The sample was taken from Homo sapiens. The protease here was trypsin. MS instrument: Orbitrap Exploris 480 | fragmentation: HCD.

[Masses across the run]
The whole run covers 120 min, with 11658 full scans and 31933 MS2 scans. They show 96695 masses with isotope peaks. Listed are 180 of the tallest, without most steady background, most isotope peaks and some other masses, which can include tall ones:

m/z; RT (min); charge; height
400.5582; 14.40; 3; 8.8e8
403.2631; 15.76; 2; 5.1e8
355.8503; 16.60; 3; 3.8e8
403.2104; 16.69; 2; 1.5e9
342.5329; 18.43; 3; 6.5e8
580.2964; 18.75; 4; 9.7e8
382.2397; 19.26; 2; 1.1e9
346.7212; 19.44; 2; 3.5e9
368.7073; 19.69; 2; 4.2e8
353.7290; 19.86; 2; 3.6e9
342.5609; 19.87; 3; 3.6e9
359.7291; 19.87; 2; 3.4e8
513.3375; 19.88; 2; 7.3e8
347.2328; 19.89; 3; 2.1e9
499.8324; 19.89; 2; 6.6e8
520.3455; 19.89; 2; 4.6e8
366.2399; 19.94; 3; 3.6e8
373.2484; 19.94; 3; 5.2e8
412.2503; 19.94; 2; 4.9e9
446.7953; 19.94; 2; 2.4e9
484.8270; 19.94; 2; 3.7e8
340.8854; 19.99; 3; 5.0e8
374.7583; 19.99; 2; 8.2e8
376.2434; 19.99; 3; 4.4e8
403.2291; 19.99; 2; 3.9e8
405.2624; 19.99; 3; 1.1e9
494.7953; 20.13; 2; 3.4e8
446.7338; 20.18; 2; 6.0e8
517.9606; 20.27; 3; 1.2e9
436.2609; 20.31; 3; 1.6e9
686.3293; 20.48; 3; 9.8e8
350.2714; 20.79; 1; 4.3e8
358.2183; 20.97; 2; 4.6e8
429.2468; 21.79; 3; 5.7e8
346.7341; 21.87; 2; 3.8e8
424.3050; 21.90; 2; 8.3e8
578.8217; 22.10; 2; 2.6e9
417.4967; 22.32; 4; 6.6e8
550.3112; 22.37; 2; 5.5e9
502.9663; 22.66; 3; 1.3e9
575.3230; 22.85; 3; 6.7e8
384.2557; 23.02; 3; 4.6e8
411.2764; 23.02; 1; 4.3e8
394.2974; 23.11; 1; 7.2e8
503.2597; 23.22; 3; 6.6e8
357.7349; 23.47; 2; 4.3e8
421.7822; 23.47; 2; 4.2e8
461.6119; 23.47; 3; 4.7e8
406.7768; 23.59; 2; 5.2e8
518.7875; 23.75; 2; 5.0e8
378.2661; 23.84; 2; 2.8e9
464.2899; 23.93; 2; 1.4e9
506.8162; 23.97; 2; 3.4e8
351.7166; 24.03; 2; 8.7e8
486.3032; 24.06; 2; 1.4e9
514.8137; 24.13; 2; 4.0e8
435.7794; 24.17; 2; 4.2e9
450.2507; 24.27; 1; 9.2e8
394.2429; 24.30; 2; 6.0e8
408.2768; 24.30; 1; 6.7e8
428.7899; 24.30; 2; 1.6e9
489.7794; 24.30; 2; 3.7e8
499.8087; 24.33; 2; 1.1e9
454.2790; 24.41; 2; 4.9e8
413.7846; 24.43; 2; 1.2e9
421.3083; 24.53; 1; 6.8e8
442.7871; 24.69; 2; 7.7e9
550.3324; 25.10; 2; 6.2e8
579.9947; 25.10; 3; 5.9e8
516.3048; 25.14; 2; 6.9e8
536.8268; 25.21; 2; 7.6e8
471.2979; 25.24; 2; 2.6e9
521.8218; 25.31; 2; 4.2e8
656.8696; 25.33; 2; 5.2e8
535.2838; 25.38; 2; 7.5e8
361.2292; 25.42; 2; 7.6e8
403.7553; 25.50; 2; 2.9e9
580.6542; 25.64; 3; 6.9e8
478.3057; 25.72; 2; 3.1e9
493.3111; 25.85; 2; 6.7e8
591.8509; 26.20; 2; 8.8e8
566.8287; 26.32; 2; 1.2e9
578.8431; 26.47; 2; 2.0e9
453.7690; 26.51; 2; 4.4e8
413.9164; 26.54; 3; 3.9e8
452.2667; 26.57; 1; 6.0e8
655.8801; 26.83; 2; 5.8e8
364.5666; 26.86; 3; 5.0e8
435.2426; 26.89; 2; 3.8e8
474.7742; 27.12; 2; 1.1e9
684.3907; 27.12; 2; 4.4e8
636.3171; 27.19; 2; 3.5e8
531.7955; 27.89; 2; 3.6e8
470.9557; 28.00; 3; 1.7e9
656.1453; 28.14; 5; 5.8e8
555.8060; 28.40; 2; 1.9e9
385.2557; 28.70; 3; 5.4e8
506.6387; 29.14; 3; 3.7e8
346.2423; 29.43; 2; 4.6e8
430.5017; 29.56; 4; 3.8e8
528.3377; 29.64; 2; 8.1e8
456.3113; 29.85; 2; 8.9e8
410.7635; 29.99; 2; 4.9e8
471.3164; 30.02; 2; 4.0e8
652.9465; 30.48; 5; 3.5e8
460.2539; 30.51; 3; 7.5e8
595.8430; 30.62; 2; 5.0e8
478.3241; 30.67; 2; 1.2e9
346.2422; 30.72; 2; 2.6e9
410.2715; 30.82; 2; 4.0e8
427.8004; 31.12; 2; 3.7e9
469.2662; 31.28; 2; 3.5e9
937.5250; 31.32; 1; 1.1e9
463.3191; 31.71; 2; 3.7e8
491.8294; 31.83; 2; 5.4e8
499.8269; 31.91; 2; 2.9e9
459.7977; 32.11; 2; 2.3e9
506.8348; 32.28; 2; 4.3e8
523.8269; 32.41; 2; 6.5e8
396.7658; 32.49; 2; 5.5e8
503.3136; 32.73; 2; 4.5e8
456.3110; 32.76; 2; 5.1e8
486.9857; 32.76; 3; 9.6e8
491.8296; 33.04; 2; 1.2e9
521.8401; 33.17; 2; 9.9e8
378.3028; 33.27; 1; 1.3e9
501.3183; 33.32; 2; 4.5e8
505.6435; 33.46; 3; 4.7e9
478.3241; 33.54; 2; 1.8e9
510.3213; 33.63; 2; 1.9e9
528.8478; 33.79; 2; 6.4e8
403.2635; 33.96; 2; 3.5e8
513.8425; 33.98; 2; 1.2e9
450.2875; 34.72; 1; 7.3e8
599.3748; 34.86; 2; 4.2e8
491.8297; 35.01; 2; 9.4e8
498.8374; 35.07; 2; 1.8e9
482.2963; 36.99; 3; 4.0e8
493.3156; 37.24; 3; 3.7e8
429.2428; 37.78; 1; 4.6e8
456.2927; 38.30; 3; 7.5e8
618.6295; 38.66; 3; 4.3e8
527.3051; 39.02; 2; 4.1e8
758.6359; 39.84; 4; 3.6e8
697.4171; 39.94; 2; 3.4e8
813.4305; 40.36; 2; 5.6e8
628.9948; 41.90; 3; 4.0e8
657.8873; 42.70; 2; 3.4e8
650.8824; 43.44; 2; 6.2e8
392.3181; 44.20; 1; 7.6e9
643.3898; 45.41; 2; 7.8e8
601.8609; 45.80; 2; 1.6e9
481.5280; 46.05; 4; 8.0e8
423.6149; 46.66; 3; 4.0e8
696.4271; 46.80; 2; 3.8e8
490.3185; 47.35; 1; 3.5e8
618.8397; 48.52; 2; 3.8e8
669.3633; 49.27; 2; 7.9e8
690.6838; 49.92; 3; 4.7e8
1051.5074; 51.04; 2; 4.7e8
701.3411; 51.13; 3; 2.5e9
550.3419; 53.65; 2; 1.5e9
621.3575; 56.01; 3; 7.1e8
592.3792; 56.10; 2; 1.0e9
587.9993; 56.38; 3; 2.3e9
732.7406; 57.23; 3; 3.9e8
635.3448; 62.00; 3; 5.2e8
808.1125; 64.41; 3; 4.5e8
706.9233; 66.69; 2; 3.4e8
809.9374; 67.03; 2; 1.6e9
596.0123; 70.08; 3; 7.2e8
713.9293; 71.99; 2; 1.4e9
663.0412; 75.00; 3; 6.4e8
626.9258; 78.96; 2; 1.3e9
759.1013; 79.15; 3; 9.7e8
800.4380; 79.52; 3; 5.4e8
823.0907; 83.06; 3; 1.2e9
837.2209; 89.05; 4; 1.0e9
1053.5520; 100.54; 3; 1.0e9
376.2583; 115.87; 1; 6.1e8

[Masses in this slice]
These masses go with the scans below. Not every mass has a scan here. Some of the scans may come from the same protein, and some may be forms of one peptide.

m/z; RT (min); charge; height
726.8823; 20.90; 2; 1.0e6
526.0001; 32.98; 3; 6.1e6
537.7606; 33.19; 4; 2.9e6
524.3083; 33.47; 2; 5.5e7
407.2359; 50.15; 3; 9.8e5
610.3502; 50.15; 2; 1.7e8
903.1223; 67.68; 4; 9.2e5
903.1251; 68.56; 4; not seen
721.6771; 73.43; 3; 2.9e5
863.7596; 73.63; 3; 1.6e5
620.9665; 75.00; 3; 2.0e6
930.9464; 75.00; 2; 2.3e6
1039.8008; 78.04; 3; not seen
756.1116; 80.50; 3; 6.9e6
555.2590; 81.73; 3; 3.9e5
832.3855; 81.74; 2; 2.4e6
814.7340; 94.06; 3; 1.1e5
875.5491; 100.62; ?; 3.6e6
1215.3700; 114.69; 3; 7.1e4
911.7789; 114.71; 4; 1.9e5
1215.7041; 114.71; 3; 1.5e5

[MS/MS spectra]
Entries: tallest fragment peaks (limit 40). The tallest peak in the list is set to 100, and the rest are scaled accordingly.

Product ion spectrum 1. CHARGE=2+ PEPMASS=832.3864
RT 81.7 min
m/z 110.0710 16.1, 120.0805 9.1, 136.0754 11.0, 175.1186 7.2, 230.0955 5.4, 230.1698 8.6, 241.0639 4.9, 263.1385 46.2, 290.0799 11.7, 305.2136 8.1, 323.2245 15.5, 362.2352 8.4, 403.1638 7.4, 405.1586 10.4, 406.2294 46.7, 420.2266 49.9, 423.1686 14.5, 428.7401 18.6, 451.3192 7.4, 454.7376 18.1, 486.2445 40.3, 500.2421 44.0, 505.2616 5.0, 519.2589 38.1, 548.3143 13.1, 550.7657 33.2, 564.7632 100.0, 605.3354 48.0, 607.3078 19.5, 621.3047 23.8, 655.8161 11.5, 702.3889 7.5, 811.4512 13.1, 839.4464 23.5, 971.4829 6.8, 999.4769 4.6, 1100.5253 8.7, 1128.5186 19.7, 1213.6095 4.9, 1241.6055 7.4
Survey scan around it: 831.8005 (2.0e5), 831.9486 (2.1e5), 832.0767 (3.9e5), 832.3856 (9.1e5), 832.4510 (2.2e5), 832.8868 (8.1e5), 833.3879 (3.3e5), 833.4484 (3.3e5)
Likeliest peptide: [+304.2071]-GWGPHC[+57.0215]EIC[+57.0215]PF
Confidence in the match: confident, 99%
Peak identities:
m/z 110.0710: imm H
m/z 120.0805: imm F
m/z 263.1385: y_2
m/z 290.0799: internal-C[+57.0215]E
m/z 305.2136: cleaved tag
m/z 362.2352: b_1
m/z 403.1638: internal-C[+57.0215]EI
m/z 405.1586: y_3-H2O
m/z 420.2266: b_5²⁺
m/z 423.1686: y_3
m/z 500.2421: b_6²⁺
m/z 548.3143: b_2
m/z 564.7632: b_7²⁺
m/z 605.3354: b_3
m/z 621.3047: b_8²⁺
m/z 702.3889: b_4
m/z 811.4512: a_5
m/z 839.4464: b_5
m/z 971.4829: a_6
m/z 999.4769: b_6
m/z 1100.5253: a_7
m/z 1128.5186: b_7
m/z 1213.6095: a_8
m/z 1241.6055: b_8

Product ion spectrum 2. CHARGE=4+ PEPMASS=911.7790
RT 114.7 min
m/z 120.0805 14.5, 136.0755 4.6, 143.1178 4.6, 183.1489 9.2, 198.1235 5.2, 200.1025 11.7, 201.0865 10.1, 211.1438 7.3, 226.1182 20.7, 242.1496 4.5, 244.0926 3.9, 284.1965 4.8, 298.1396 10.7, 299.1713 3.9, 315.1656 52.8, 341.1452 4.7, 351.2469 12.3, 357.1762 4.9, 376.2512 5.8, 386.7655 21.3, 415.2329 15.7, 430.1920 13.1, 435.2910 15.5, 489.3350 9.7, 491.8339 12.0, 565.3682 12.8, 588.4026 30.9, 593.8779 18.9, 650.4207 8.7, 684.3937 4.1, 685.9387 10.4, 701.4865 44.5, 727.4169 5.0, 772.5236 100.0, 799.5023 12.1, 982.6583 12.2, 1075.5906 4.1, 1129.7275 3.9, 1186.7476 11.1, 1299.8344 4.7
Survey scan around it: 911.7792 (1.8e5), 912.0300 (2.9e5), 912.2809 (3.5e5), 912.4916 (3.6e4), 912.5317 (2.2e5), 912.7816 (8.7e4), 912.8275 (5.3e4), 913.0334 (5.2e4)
Likeliest peptide: [+304.2071]-ALVIAPLFGIAQVVYFLGIAESLLGLLQDPQA
Confidence in the match: probable, 90%
Peak identities:
m/z 120.0805: imm F
m/z 136.0755: imm Y
m/z 183.1489: internal-PL-CO
m/z 198.1235: internal-PQ-CO
m/z 200.1025: y_2-H2O
m/z 201.0865: y_2-NH3
m/z 211.1438: internal-PL
m/z 226.1182: internal-PQ
m/z 242.1496: internal-LQ
m/z 244.0926: internal-QD
m/z 284.1965: internal-VIA
m/z 298.1396: y_3-NH3
m/z 299.1713: internal-AQV
m/z 315.1656: y_3
m/z 341.1452: internal-QDP
m/z 357.1762: internal-LQD
m/z 376.2512: b_1
m/z 415.2329: internal-PLFG
m/z 430.1920: y_4
m/z 489.3350: b_2
m/z 588.4026: b_3
m/z 701.4865: b_4
m/z 772.5236: b_5
m/z 982.6583: b_7
m/z 1129.7275: b_8
m/z 1186.7476: b_9
m/z 1299.8344: b_10

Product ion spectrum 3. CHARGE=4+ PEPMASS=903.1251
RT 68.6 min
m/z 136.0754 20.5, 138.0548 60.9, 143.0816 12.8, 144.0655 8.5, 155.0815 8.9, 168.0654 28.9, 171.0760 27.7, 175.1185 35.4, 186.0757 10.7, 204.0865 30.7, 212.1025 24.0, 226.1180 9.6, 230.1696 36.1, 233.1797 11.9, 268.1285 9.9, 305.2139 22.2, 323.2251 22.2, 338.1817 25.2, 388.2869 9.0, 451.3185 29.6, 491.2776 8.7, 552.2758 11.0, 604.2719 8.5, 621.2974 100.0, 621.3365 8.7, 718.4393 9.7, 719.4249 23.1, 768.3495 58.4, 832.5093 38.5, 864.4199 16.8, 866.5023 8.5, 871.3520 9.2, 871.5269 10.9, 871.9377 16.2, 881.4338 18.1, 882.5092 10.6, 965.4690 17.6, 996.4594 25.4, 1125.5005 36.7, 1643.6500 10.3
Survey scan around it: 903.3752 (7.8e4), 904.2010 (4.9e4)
Likeliest peptide: no peptide assigned

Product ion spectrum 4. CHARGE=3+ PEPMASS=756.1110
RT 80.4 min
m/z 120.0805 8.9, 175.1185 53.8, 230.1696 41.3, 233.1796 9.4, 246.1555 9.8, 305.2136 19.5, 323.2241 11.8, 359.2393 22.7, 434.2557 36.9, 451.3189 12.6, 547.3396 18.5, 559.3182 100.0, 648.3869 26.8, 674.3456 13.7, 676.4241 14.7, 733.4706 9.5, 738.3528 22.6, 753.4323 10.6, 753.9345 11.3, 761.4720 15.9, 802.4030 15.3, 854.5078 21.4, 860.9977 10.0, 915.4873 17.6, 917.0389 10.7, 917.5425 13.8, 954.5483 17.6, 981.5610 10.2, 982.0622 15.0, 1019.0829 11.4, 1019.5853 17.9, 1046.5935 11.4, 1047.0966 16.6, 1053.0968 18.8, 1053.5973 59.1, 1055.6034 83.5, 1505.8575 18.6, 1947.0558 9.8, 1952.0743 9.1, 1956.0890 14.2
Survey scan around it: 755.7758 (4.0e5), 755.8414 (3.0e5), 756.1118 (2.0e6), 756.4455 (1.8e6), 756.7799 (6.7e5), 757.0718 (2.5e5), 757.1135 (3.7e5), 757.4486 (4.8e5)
Likeliest peptide: unassigned

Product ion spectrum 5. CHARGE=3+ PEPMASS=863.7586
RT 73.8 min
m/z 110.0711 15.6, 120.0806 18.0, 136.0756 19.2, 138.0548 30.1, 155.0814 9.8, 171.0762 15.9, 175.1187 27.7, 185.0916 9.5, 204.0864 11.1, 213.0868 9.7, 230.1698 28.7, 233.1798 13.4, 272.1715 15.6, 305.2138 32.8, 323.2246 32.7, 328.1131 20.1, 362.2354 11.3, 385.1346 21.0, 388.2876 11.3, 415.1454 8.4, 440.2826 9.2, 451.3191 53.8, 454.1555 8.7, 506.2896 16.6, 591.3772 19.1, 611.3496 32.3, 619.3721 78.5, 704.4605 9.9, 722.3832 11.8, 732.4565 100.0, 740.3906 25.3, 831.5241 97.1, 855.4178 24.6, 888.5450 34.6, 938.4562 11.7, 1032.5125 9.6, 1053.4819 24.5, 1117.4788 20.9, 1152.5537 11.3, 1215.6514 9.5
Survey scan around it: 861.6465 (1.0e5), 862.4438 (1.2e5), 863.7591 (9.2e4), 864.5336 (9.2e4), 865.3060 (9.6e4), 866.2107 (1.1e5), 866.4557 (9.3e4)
Likeliest peptide: [+304.2071]-GSGIIVGPDDSAVDM[+15.9949]DEC[+57.0215]K[+304.2071]
Confidence in the match: confident, 99%
Peak identities:
m/z 155.0814: internal-GP
m/z 185.0916: internal-PD-CO
m/z 213.0868: internal-PD
m/z 305.2138: cleaved tag
m/z 328.1131: internal-PDD
m/z 362.2354: b_1
m/z 385.1346: internal-GPDD
m/z 415.1454: internal-PDDS
m/z 451.3191: y_1
m/z 506.2896: b_3
m/z 591.3772: a_4
m/z 611.3496: y_2
m/z 619.3721: b_4
m/z 704.4605: a_5
m/z 722.3832: y_3-H2O
m/z 732.4565: b_5
m/z 740.3906: y_3
m/z 831.5241: b_6
m/z 855.4178: y_4
m/z 888.5450: b_7
m/z 938.4562: y_5-CH4SO
m/z 1053.4819: y_6-CH4SO
m/z 1117.4788: y_6
m/z 1152.5537: y_7-CH4SO
m/z 1215.6514: b_10

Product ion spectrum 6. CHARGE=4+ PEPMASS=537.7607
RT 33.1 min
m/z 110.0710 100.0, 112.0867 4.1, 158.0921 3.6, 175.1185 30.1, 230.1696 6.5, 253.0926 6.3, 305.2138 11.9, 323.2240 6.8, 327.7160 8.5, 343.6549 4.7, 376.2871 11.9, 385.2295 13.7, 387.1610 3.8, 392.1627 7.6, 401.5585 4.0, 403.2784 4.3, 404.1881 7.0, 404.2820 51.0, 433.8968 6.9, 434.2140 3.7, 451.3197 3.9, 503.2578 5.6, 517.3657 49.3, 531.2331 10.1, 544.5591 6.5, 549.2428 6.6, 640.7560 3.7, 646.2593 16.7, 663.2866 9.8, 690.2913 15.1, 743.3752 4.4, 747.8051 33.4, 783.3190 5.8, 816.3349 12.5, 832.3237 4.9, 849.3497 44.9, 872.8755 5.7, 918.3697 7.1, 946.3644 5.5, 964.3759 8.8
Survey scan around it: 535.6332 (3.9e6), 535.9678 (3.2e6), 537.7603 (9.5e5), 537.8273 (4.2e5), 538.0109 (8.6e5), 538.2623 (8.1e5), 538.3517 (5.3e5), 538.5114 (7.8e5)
Likeliest peptide: [+304.2071]-VIHDVC[+57.0215]RN[+0.9840]GEC[+57.0215]VNDR
Confidence in the match: confident, 99%
Peak identities:
m/z 110.0710: imm H
m/z 112.0867: imm R-NH3
m/z 158.0921: y_1-NH3
m/z 175.1185: y_1
m/z 253.0926: internal-HD
m/z 305.2138: cleaved tag
m/z 327.7160: b_3²⁺
m/z 376.2871: a_1
m/z 385.2295: b_4²⁺
m/z 387.1610: y_3-NH3
m/z 404.1881: y_3
m/z 404.2820: b_1
m/z 433.8968: b_8³⁺
m/z 503.2578: y_4
m/z 517.3657: b_2
m/z 531.2331: internal-DVC[+57.0215]R
m/z 544.5591: y_13³⁺
m/z 640.7560: y_10²⁺
m/z 646.2593: y_5-NH3
m/z 663.2866: y_5
m/z 690.2913: y_11²⁺
m/z 743.3752: b_10²⁺
m/z 747.8051: y_12²⁺
m/z 816.3349: y_13²⁺
m/z 832.3237: y_7-NH3
m/z 849.3497: y_7
m/z 872.8755: y_14²⁺
m/z 946.3644: y_8-H2O
m/z 964.3759: y_8

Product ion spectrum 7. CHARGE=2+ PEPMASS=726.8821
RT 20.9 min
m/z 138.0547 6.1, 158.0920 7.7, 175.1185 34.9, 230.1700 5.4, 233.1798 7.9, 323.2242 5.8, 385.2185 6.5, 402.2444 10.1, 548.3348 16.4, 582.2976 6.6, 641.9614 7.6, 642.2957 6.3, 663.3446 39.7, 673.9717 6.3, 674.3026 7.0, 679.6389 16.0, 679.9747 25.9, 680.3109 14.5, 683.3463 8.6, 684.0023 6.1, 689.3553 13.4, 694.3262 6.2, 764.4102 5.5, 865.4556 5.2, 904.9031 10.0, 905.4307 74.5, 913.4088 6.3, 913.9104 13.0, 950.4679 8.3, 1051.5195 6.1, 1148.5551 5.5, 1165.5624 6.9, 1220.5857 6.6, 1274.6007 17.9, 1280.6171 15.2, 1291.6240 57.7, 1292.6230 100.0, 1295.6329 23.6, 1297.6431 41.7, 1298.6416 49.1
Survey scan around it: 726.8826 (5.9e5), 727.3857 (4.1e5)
Likeliest peptide: [+304.2071]-KDSETGENIR
Confidence in the match: possible, 55%
Alternative assignments: K[+304.2071]DSETGENIR (unlikely, 30%)
Peak identities, assuming the first:
m/z 158.0920: y_1-NH3
m/z 175.1185: y_1
m/z 385.2185: y_3-NH3
m/z 402.2444: y_3
m/z 548.3348: b_2
m/z 689.3553: y_6
m/z 764.4102: b_4
m/z 865.4556: b_5
m/z 905.4307: y_8
m/z 1051.5195: b_7
m/z 1165.5624: b_8

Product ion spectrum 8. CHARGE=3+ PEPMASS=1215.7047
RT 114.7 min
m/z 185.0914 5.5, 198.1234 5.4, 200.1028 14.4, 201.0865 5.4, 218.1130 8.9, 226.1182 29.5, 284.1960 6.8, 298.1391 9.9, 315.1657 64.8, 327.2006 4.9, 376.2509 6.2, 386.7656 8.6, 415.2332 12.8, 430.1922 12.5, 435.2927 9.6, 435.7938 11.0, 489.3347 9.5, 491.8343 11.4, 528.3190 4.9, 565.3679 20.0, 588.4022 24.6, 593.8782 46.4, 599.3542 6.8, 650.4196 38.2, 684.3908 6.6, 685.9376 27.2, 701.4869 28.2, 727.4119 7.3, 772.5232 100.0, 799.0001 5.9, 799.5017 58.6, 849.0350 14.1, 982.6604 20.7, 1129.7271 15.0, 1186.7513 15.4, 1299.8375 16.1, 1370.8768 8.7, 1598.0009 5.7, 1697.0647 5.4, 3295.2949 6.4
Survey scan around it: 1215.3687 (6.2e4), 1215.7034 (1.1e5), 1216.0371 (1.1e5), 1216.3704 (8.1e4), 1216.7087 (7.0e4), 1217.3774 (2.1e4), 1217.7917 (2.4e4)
Likeliest peptide: [+304.2071]-ALVIAPLFGIAQVVYFLGIAESLLGLLQDPQA isolated at M+1
Confidence in the match: probable, 90%
Peak identities:
m/z 198.1234: internal-PQ-CO
m/z 200.1028: y_2-H2O
m/z 201.0865: y_2-NH3
m/z 218.1130: y_2
m/z 226.1182: internal-PQ
m/z 284.1960: internal-VIA
m/z 298.1391: y_3-NH3
m/z 315.1657: y_3
m/z 327.2006: internal-QVV
m/z 376.2509: b_1
m/z 415.2332: internal-PLFG
m/z 430.1922: y_4
m/z 489.3347: b_2
m/z 528.3190: internal-PLFGI
m/z 588.4022: b_3
m/z 599.3542: internal-PLFGIA
m/z 701.4869: b_4
m/z 772.5232: b_5
m/z 982.6604: b_7
m/z 1129.7271: b_8
m/z 1186.7513: b_9
m/z 1299.8375: b_10
m/z 1370.8768: b_11
m/z 1598.0009: b_13
m/z 1697.0647: b_14

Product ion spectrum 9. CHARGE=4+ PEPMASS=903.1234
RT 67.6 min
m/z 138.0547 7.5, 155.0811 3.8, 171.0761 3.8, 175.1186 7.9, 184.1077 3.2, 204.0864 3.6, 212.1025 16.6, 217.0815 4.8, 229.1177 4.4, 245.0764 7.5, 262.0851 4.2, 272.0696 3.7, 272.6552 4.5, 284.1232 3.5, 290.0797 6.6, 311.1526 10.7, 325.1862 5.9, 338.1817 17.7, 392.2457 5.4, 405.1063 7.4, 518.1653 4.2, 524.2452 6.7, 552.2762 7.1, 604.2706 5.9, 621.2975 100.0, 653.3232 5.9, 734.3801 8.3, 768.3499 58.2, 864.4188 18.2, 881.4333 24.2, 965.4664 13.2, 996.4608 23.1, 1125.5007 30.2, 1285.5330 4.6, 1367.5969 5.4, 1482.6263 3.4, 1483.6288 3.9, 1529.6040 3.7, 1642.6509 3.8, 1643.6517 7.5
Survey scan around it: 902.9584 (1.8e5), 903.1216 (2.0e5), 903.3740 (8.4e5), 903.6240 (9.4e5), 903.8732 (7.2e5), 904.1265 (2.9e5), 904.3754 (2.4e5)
Likeliest peptide: no confident match

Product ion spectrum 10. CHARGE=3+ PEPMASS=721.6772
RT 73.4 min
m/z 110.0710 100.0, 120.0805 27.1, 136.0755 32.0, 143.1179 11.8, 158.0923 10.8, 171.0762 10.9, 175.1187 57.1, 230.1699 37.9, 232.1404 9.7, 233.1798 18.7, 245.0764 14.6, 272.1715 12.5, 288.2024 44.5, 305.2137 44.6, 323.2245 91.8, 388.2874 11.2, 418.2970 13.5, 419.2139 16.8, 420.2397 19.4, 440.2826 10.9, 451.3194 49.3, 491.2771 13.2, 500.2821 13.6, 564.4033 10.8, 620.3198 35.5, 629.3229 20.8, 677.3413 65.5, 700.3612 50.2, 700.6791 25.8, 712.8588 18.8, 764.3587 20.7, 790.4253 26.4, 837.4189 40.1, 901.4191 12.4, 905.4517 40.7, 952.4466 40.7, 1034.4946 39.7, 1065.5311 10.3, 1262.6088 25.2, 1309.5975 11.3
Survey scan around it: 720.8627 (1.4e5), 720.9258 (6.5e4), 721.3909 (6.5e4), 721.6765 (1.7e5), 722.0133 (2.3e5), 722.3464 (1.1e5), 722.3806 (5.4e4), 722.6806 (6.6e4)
Likeliest peptide: [+304.2071]-DAEGLDEIDHAEM[+15.9949]ELR
Confidence in the match: confident, 99%
Peak identities:
m/z 110.0710: imm H
m/z 158.0923: y_1-NH3
m/z 175.1187: y_1
m/z 245.0764: internal-DE
m/z 288.2024: y_2
m/z 305.2137: cleaved tag
m/z 420.2397: b_1
m/z 491.2771: b_2
m/z 500.2821: y_4-CH4SO
m/z 620.3198: b_3
m/z 629.3229: y_5-CH4SO
m/z 677.3413: b_4
m/z 700.3612: y_6-CH4SO
m/z 764.3587: y_6
m/z 790.4253: b_5
m/z 837.4189: y_7-CH4SO
m/z 901.4191: y_7
m/z 905.4517: b_6
m/z 952.4466: y_8-CH4SO
m/z 1034.4946: b_7
m/z 1065.5311: y_9-CH4SO
m/z 1262.6088: b_9
m/z 1309.5975: y_11-CH4SO

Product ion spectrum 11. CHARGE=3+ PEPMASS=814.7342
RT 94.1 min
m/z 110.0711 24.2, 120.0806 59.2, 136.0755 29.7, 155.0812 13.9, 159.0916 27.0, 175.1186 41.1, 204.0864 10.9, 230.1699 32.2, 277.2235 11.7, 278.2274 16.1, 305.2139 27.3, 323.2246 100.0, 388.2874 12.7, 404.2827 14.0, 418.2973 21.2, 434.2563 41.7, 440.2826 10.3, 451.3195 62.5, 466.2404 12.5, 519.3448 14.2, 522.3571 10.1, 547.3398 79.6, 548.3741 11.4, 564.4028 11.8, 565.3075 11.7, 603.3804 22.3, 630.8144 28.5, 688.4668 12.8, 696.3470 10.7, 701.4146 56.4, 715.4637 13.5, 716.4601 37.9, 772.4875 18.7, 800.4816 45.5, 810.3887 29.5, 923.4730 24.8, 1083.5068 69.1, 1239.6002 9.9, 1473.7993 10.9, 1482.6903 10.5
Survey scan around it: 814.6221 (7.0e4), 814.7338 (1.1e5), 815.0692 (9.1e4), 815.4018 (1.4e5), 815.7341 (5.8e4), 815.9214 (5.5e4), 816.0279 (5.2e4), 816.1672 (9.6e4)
Likeliest peptide: [+304.2071]-EIPGVC[+57.0215]ENGVC[+57.0215]INMVGSFR
Confidence in the match: confident, 99%
Peak identities:
m/z 120.0806: imm F
m/z 155.0812: internal-PG
m/z 175.1186: y_1
m/z 305.2139: cleaved tag
m/z 434.2563: b_1
m/z 466.2404: y_4
m/z 519.3448: a_2
m/z 547.3398: b_2
m/z 565.3075: y_5
m/z 696.3470: y_6
m/z 701.4146: b_4
m/z 772.4875: a_5
m/z 800.4816: b_5
m/z 810.3887: y_7
m/z 923.4730: y_8
m/z 1083.5068: y_9
m/z 1239.6002: y_11
m/z 1482.6903: y_13

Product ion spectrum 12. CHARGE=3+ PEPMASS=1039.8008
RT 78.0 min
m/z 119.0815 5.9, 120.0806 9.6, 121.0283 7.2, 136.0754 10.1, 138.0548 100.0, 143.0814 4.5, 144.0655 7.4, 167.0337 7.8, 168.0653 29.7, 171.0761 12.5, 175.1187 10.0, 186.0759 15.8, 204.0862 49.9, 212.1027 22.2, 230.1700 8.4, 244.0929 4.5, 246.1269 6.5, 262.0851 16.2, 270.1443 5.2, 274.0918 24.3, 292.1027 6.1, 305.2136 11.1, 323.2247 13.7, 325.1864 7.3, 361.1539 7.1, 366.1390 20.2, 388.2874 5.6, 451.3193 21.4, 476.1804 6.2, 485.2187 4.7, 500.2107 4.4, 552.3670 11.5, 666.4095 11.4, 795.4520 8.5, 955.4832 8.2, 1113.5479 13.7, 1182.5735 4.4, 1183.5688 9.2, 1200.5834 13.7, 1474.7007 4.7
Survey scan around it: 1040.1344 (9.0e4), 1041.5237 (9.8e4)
Likeliest peptide: TC[+57.0215]VDVNEC[+57.0215]DLNPNIC[+57.0215]LSGTC[+57.0215]ENTK[+304.2071]
Confidence in the match: probable, 90%
Peak identities:
m/z 262.0851: b_2
m/z 305.2136: cleaved tag
m/z 325.1864: internal-LNP
m/z 361.1539: b_3
m/z 451.3193: y_1
m/z 476.1804: b_4
m/z 485.2187: internal-PNIC[+57.0215]
m/z 552.3670: y_2
m/z 666.4095: y_3
m/z 795.4520: y_4
m/z 955.4832: y_5
m/z 1113.5479: y_7
m/z 1182.5735: y_8-H2O
m/z 1200.5834: y_8

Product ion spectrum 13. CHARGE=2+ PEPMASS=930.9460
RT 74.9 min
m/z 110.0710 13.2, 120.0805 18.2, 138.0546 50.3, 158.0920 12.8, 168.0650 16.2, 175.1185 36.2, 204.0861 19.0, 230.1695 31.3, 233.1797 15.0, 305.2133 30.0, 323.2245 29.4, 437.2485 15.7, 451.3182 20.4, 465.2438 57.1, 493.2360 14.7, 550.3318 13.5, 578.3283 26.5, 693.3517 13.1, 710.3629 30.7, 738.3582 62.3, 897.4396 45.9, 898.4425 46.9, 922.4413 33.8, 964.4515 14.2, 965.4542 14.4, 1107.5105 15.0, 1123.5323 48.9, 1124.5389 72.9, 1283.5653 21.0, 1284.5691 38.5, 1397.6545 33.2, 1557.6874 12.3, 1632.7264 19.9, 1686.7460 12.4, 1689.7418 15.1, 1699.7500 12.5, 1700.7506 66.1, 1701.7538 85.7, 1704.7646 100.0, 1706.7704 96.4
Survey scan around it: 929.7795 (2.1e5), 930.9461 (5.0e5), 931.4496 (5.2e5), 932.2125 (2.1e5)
Likeliest peptide: [+304.2071]-C[+57.0215]LC[+57.0215]PEGFSLSSSGR
Confidence in the match: confident, 99%
Peak identities:
m/z 120.0805: imm F
m/z 158.0920: y_1-NH3
m/z 175.1185: y_1
m/z 305.2133: cleaved tag
m/z 437.2485: a_1
m/z 465.2438: b_1
m/z 493.2360: y_5
m/z 550.3318: a_2
m/z 578.3283: b_2
m/z 693.3517: y_7
m/z 710.3629: a_3
m/z 738.3582: b_3
m/z 897.4396: y_9
m/z 898.4425: y_9 13C
m/z 922.4413: precursor-NH3²⁺
m/z 964.4515: b_5
m/z 965.4542: b_5 13C
m/z 1123.5323: y_11
m/z 1283.5653: y_12

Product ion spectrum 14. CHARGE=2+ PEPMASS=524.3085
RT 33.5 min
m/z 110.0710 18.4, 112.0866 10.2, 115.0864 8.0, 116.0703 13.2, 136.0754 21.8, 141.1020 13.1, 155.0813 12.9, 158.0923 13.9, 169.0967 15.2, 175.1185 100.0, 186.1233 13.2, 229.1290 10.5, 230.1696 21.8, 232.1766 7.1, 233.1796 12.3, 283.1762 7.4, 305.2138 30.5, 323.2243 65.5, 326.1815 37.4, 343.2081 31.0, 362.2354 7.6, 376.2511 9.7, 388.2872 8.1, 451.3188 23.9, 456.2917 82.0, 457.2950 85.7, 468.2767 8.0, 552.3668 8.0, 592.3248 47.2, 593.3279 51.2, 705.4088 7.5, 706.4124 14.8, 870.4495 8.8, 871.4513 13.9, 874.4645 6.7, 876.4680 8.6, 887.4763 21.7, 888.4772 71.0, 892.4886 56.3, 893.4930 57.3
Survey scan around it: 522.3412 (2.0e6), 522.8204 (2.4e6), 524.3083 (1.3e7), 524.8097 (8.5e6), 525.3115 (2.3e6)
Likeliest peptide: [+304.2071]-ATDLPAR
Confidence in the match: probable, 90%
Peak identities:
m/z 112.0866: imm R-NH3
m/z 158.0923: y_1-NH3
m/z 175.1185: y_1
m/z 229.1290: y_2-NH3
m/z 305.2138: cleaved tag
m/z 326.1815: y_3-NH3
m/z 343.2081: y_3
m/z 376.2511: b_1
m/z 456.2917: y_4
m/z 592.3248: b_3
m/z 705.4088: b_4

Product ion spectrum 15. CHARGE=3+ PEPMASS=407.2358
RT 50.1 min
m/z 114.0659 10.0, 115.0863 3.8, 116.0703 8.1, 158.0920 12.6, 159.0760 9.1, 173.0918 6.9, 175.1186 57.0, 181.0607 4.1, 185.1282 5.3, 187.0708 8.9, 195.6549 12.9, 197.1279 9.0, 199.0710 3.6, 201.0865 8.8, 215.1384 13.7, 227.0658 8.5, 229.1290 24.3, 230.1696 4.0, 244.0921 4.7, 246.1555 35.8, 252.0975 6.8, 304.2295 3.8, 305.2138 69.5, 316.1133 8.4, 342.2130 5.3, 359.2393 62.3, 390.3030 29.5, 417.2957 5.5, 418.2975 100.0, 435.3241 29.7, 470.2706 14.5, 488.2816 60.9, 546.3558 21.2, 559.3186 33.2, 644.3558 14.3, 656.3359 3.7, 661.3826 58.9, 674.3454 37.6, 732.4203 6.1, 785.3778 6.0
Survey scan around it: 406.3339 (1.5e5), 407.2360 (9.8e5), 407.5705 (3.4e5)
Likeliest peptide: [+304.2071]-LQDAEIAR
Confidence in the match: confident, 99%
Peak identities:
m/z 158.0920: y_1-NH3
m/z 159.0760: internal-DA-CO
m/z 173.0918: internal-AE-CO
m/z 175.1186: y_1
m/z 185.1282: internal-IA
m/z 187.0708: internal-DA
m/z 201.0865: internal-AE
m/z 229.1290: y_2-NH3
m/z 244.0921: internal-QD
m/z 246.1555: y_2
m/z 305.2138: cleaved tag
m/z 316.1133: internal-DAE
m/z 342.2130: y_3-NH3
m/z 359.2393: y_3
m/z 390.3030: a_1
m/z 418.2975: b_1
m/z 470.2706: y_4-H2O
m/z 488.2816: y_4
m/z 546.3558: b_2
m/z 559.3186: y_5
m/z 644.3558: b_3-NH3
m/z 656.3359: y_6-H2O
m/z 661.3826: b_3
m/z 674.3454: y_6
m/z 732.4203: b_4
m/z 785.3778: y_7-NH3

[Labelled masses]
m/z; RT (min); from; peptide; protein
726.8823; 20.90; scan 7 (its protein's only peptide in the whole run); [+304.2071]-KDSETGENIR (site uncertain); HSPA9 (rests on one peptide)
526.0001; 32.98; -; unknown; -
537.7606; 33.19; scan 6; [+304.2071]-VIHDVC[+57.0215]RN[+0.9840]GEC[+57.0215]VNDR; FBN1
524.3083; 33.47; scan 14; [+304.2071]-ATDLPAR; RIMS1
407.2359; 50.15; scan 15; [+304.2071]-LQDAEIAR; S100A6
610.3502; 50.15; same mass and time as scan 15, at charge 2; [+304.2071]-LQDAEIAR; S100A6
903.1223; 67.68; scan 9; unknown; -
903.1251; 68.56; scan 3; unknown; -
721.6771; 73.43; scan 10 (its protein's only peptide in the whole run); [+304.2071]-DAEGLDEIDHAEM[+15.9949]ELR; ATP2B4 (rests on one peptide)
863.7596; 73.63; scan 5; [+304.2071]-GSGIIVGPDDSAVDM[+15.9949]DEC[+57.0215]K[+304.2071]; FBN1
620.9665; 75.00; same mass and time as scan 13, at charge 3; [+304.2071]-C[+57.0215]LC[+57.0215]PEGFSLSSSGR; FBN1
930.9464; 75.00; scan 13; [+304.2071]-C[+57.0215]LC[+57.0215]PEGFSLSSSGR; FBN1
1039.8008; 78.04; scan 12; TC[+57.0215]VDVNEC[+57.0215]DLNPNIC[+57.0215]LSGTC[+57.0215]ENTK[+304.2071]; FBN1
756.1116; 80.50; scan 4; unknown; -
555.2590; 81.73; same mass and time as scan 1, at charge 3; [+304.2071]-GWGPHC[+57.0215]EIC[+57.0215]PF; FBN1
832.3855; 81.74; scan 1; [+304.2071]-GWGPHC[+57.0215]EIC[+57.0215]PF; FBN1
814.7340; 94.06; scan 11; [+304.2071]-EIPGVC[+57.0215]ENGVC[+57.0215]INMVGSFR; FBN1
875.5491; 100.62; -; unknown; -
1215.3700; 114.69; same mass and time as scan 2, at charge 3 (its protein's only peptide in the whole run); [+304.2071]-ALVIAPLFGIAQVVYFLGIAESLLGLLQDPQA; SLC25A22 (rests on one peptide)
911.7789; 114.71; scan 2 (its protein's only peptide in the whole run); [+304.2071]-ALVIAPLFGIAQVVYFLGIAESLLGLLQDPQA; SLC25A22 (rests on one peptide)
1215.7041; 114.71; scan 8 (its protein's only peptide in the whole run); [+304.2071]-ALVIAPLFGIAQVVYFLGIAESLLGLLQDPQA isolated at M+1; SLC25A22 (rests on one peptide)

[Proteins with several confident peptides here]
- Scans 1, 5, 6, 11, 12 and 13: 6 peptides of Fibrillin-1 (FBN1, P35555). These scans cover residues 1277-1300, 1772-1790, 2038-2051, 2114-2132, 2370-2380 and 2408-2422 of its 2871 residues.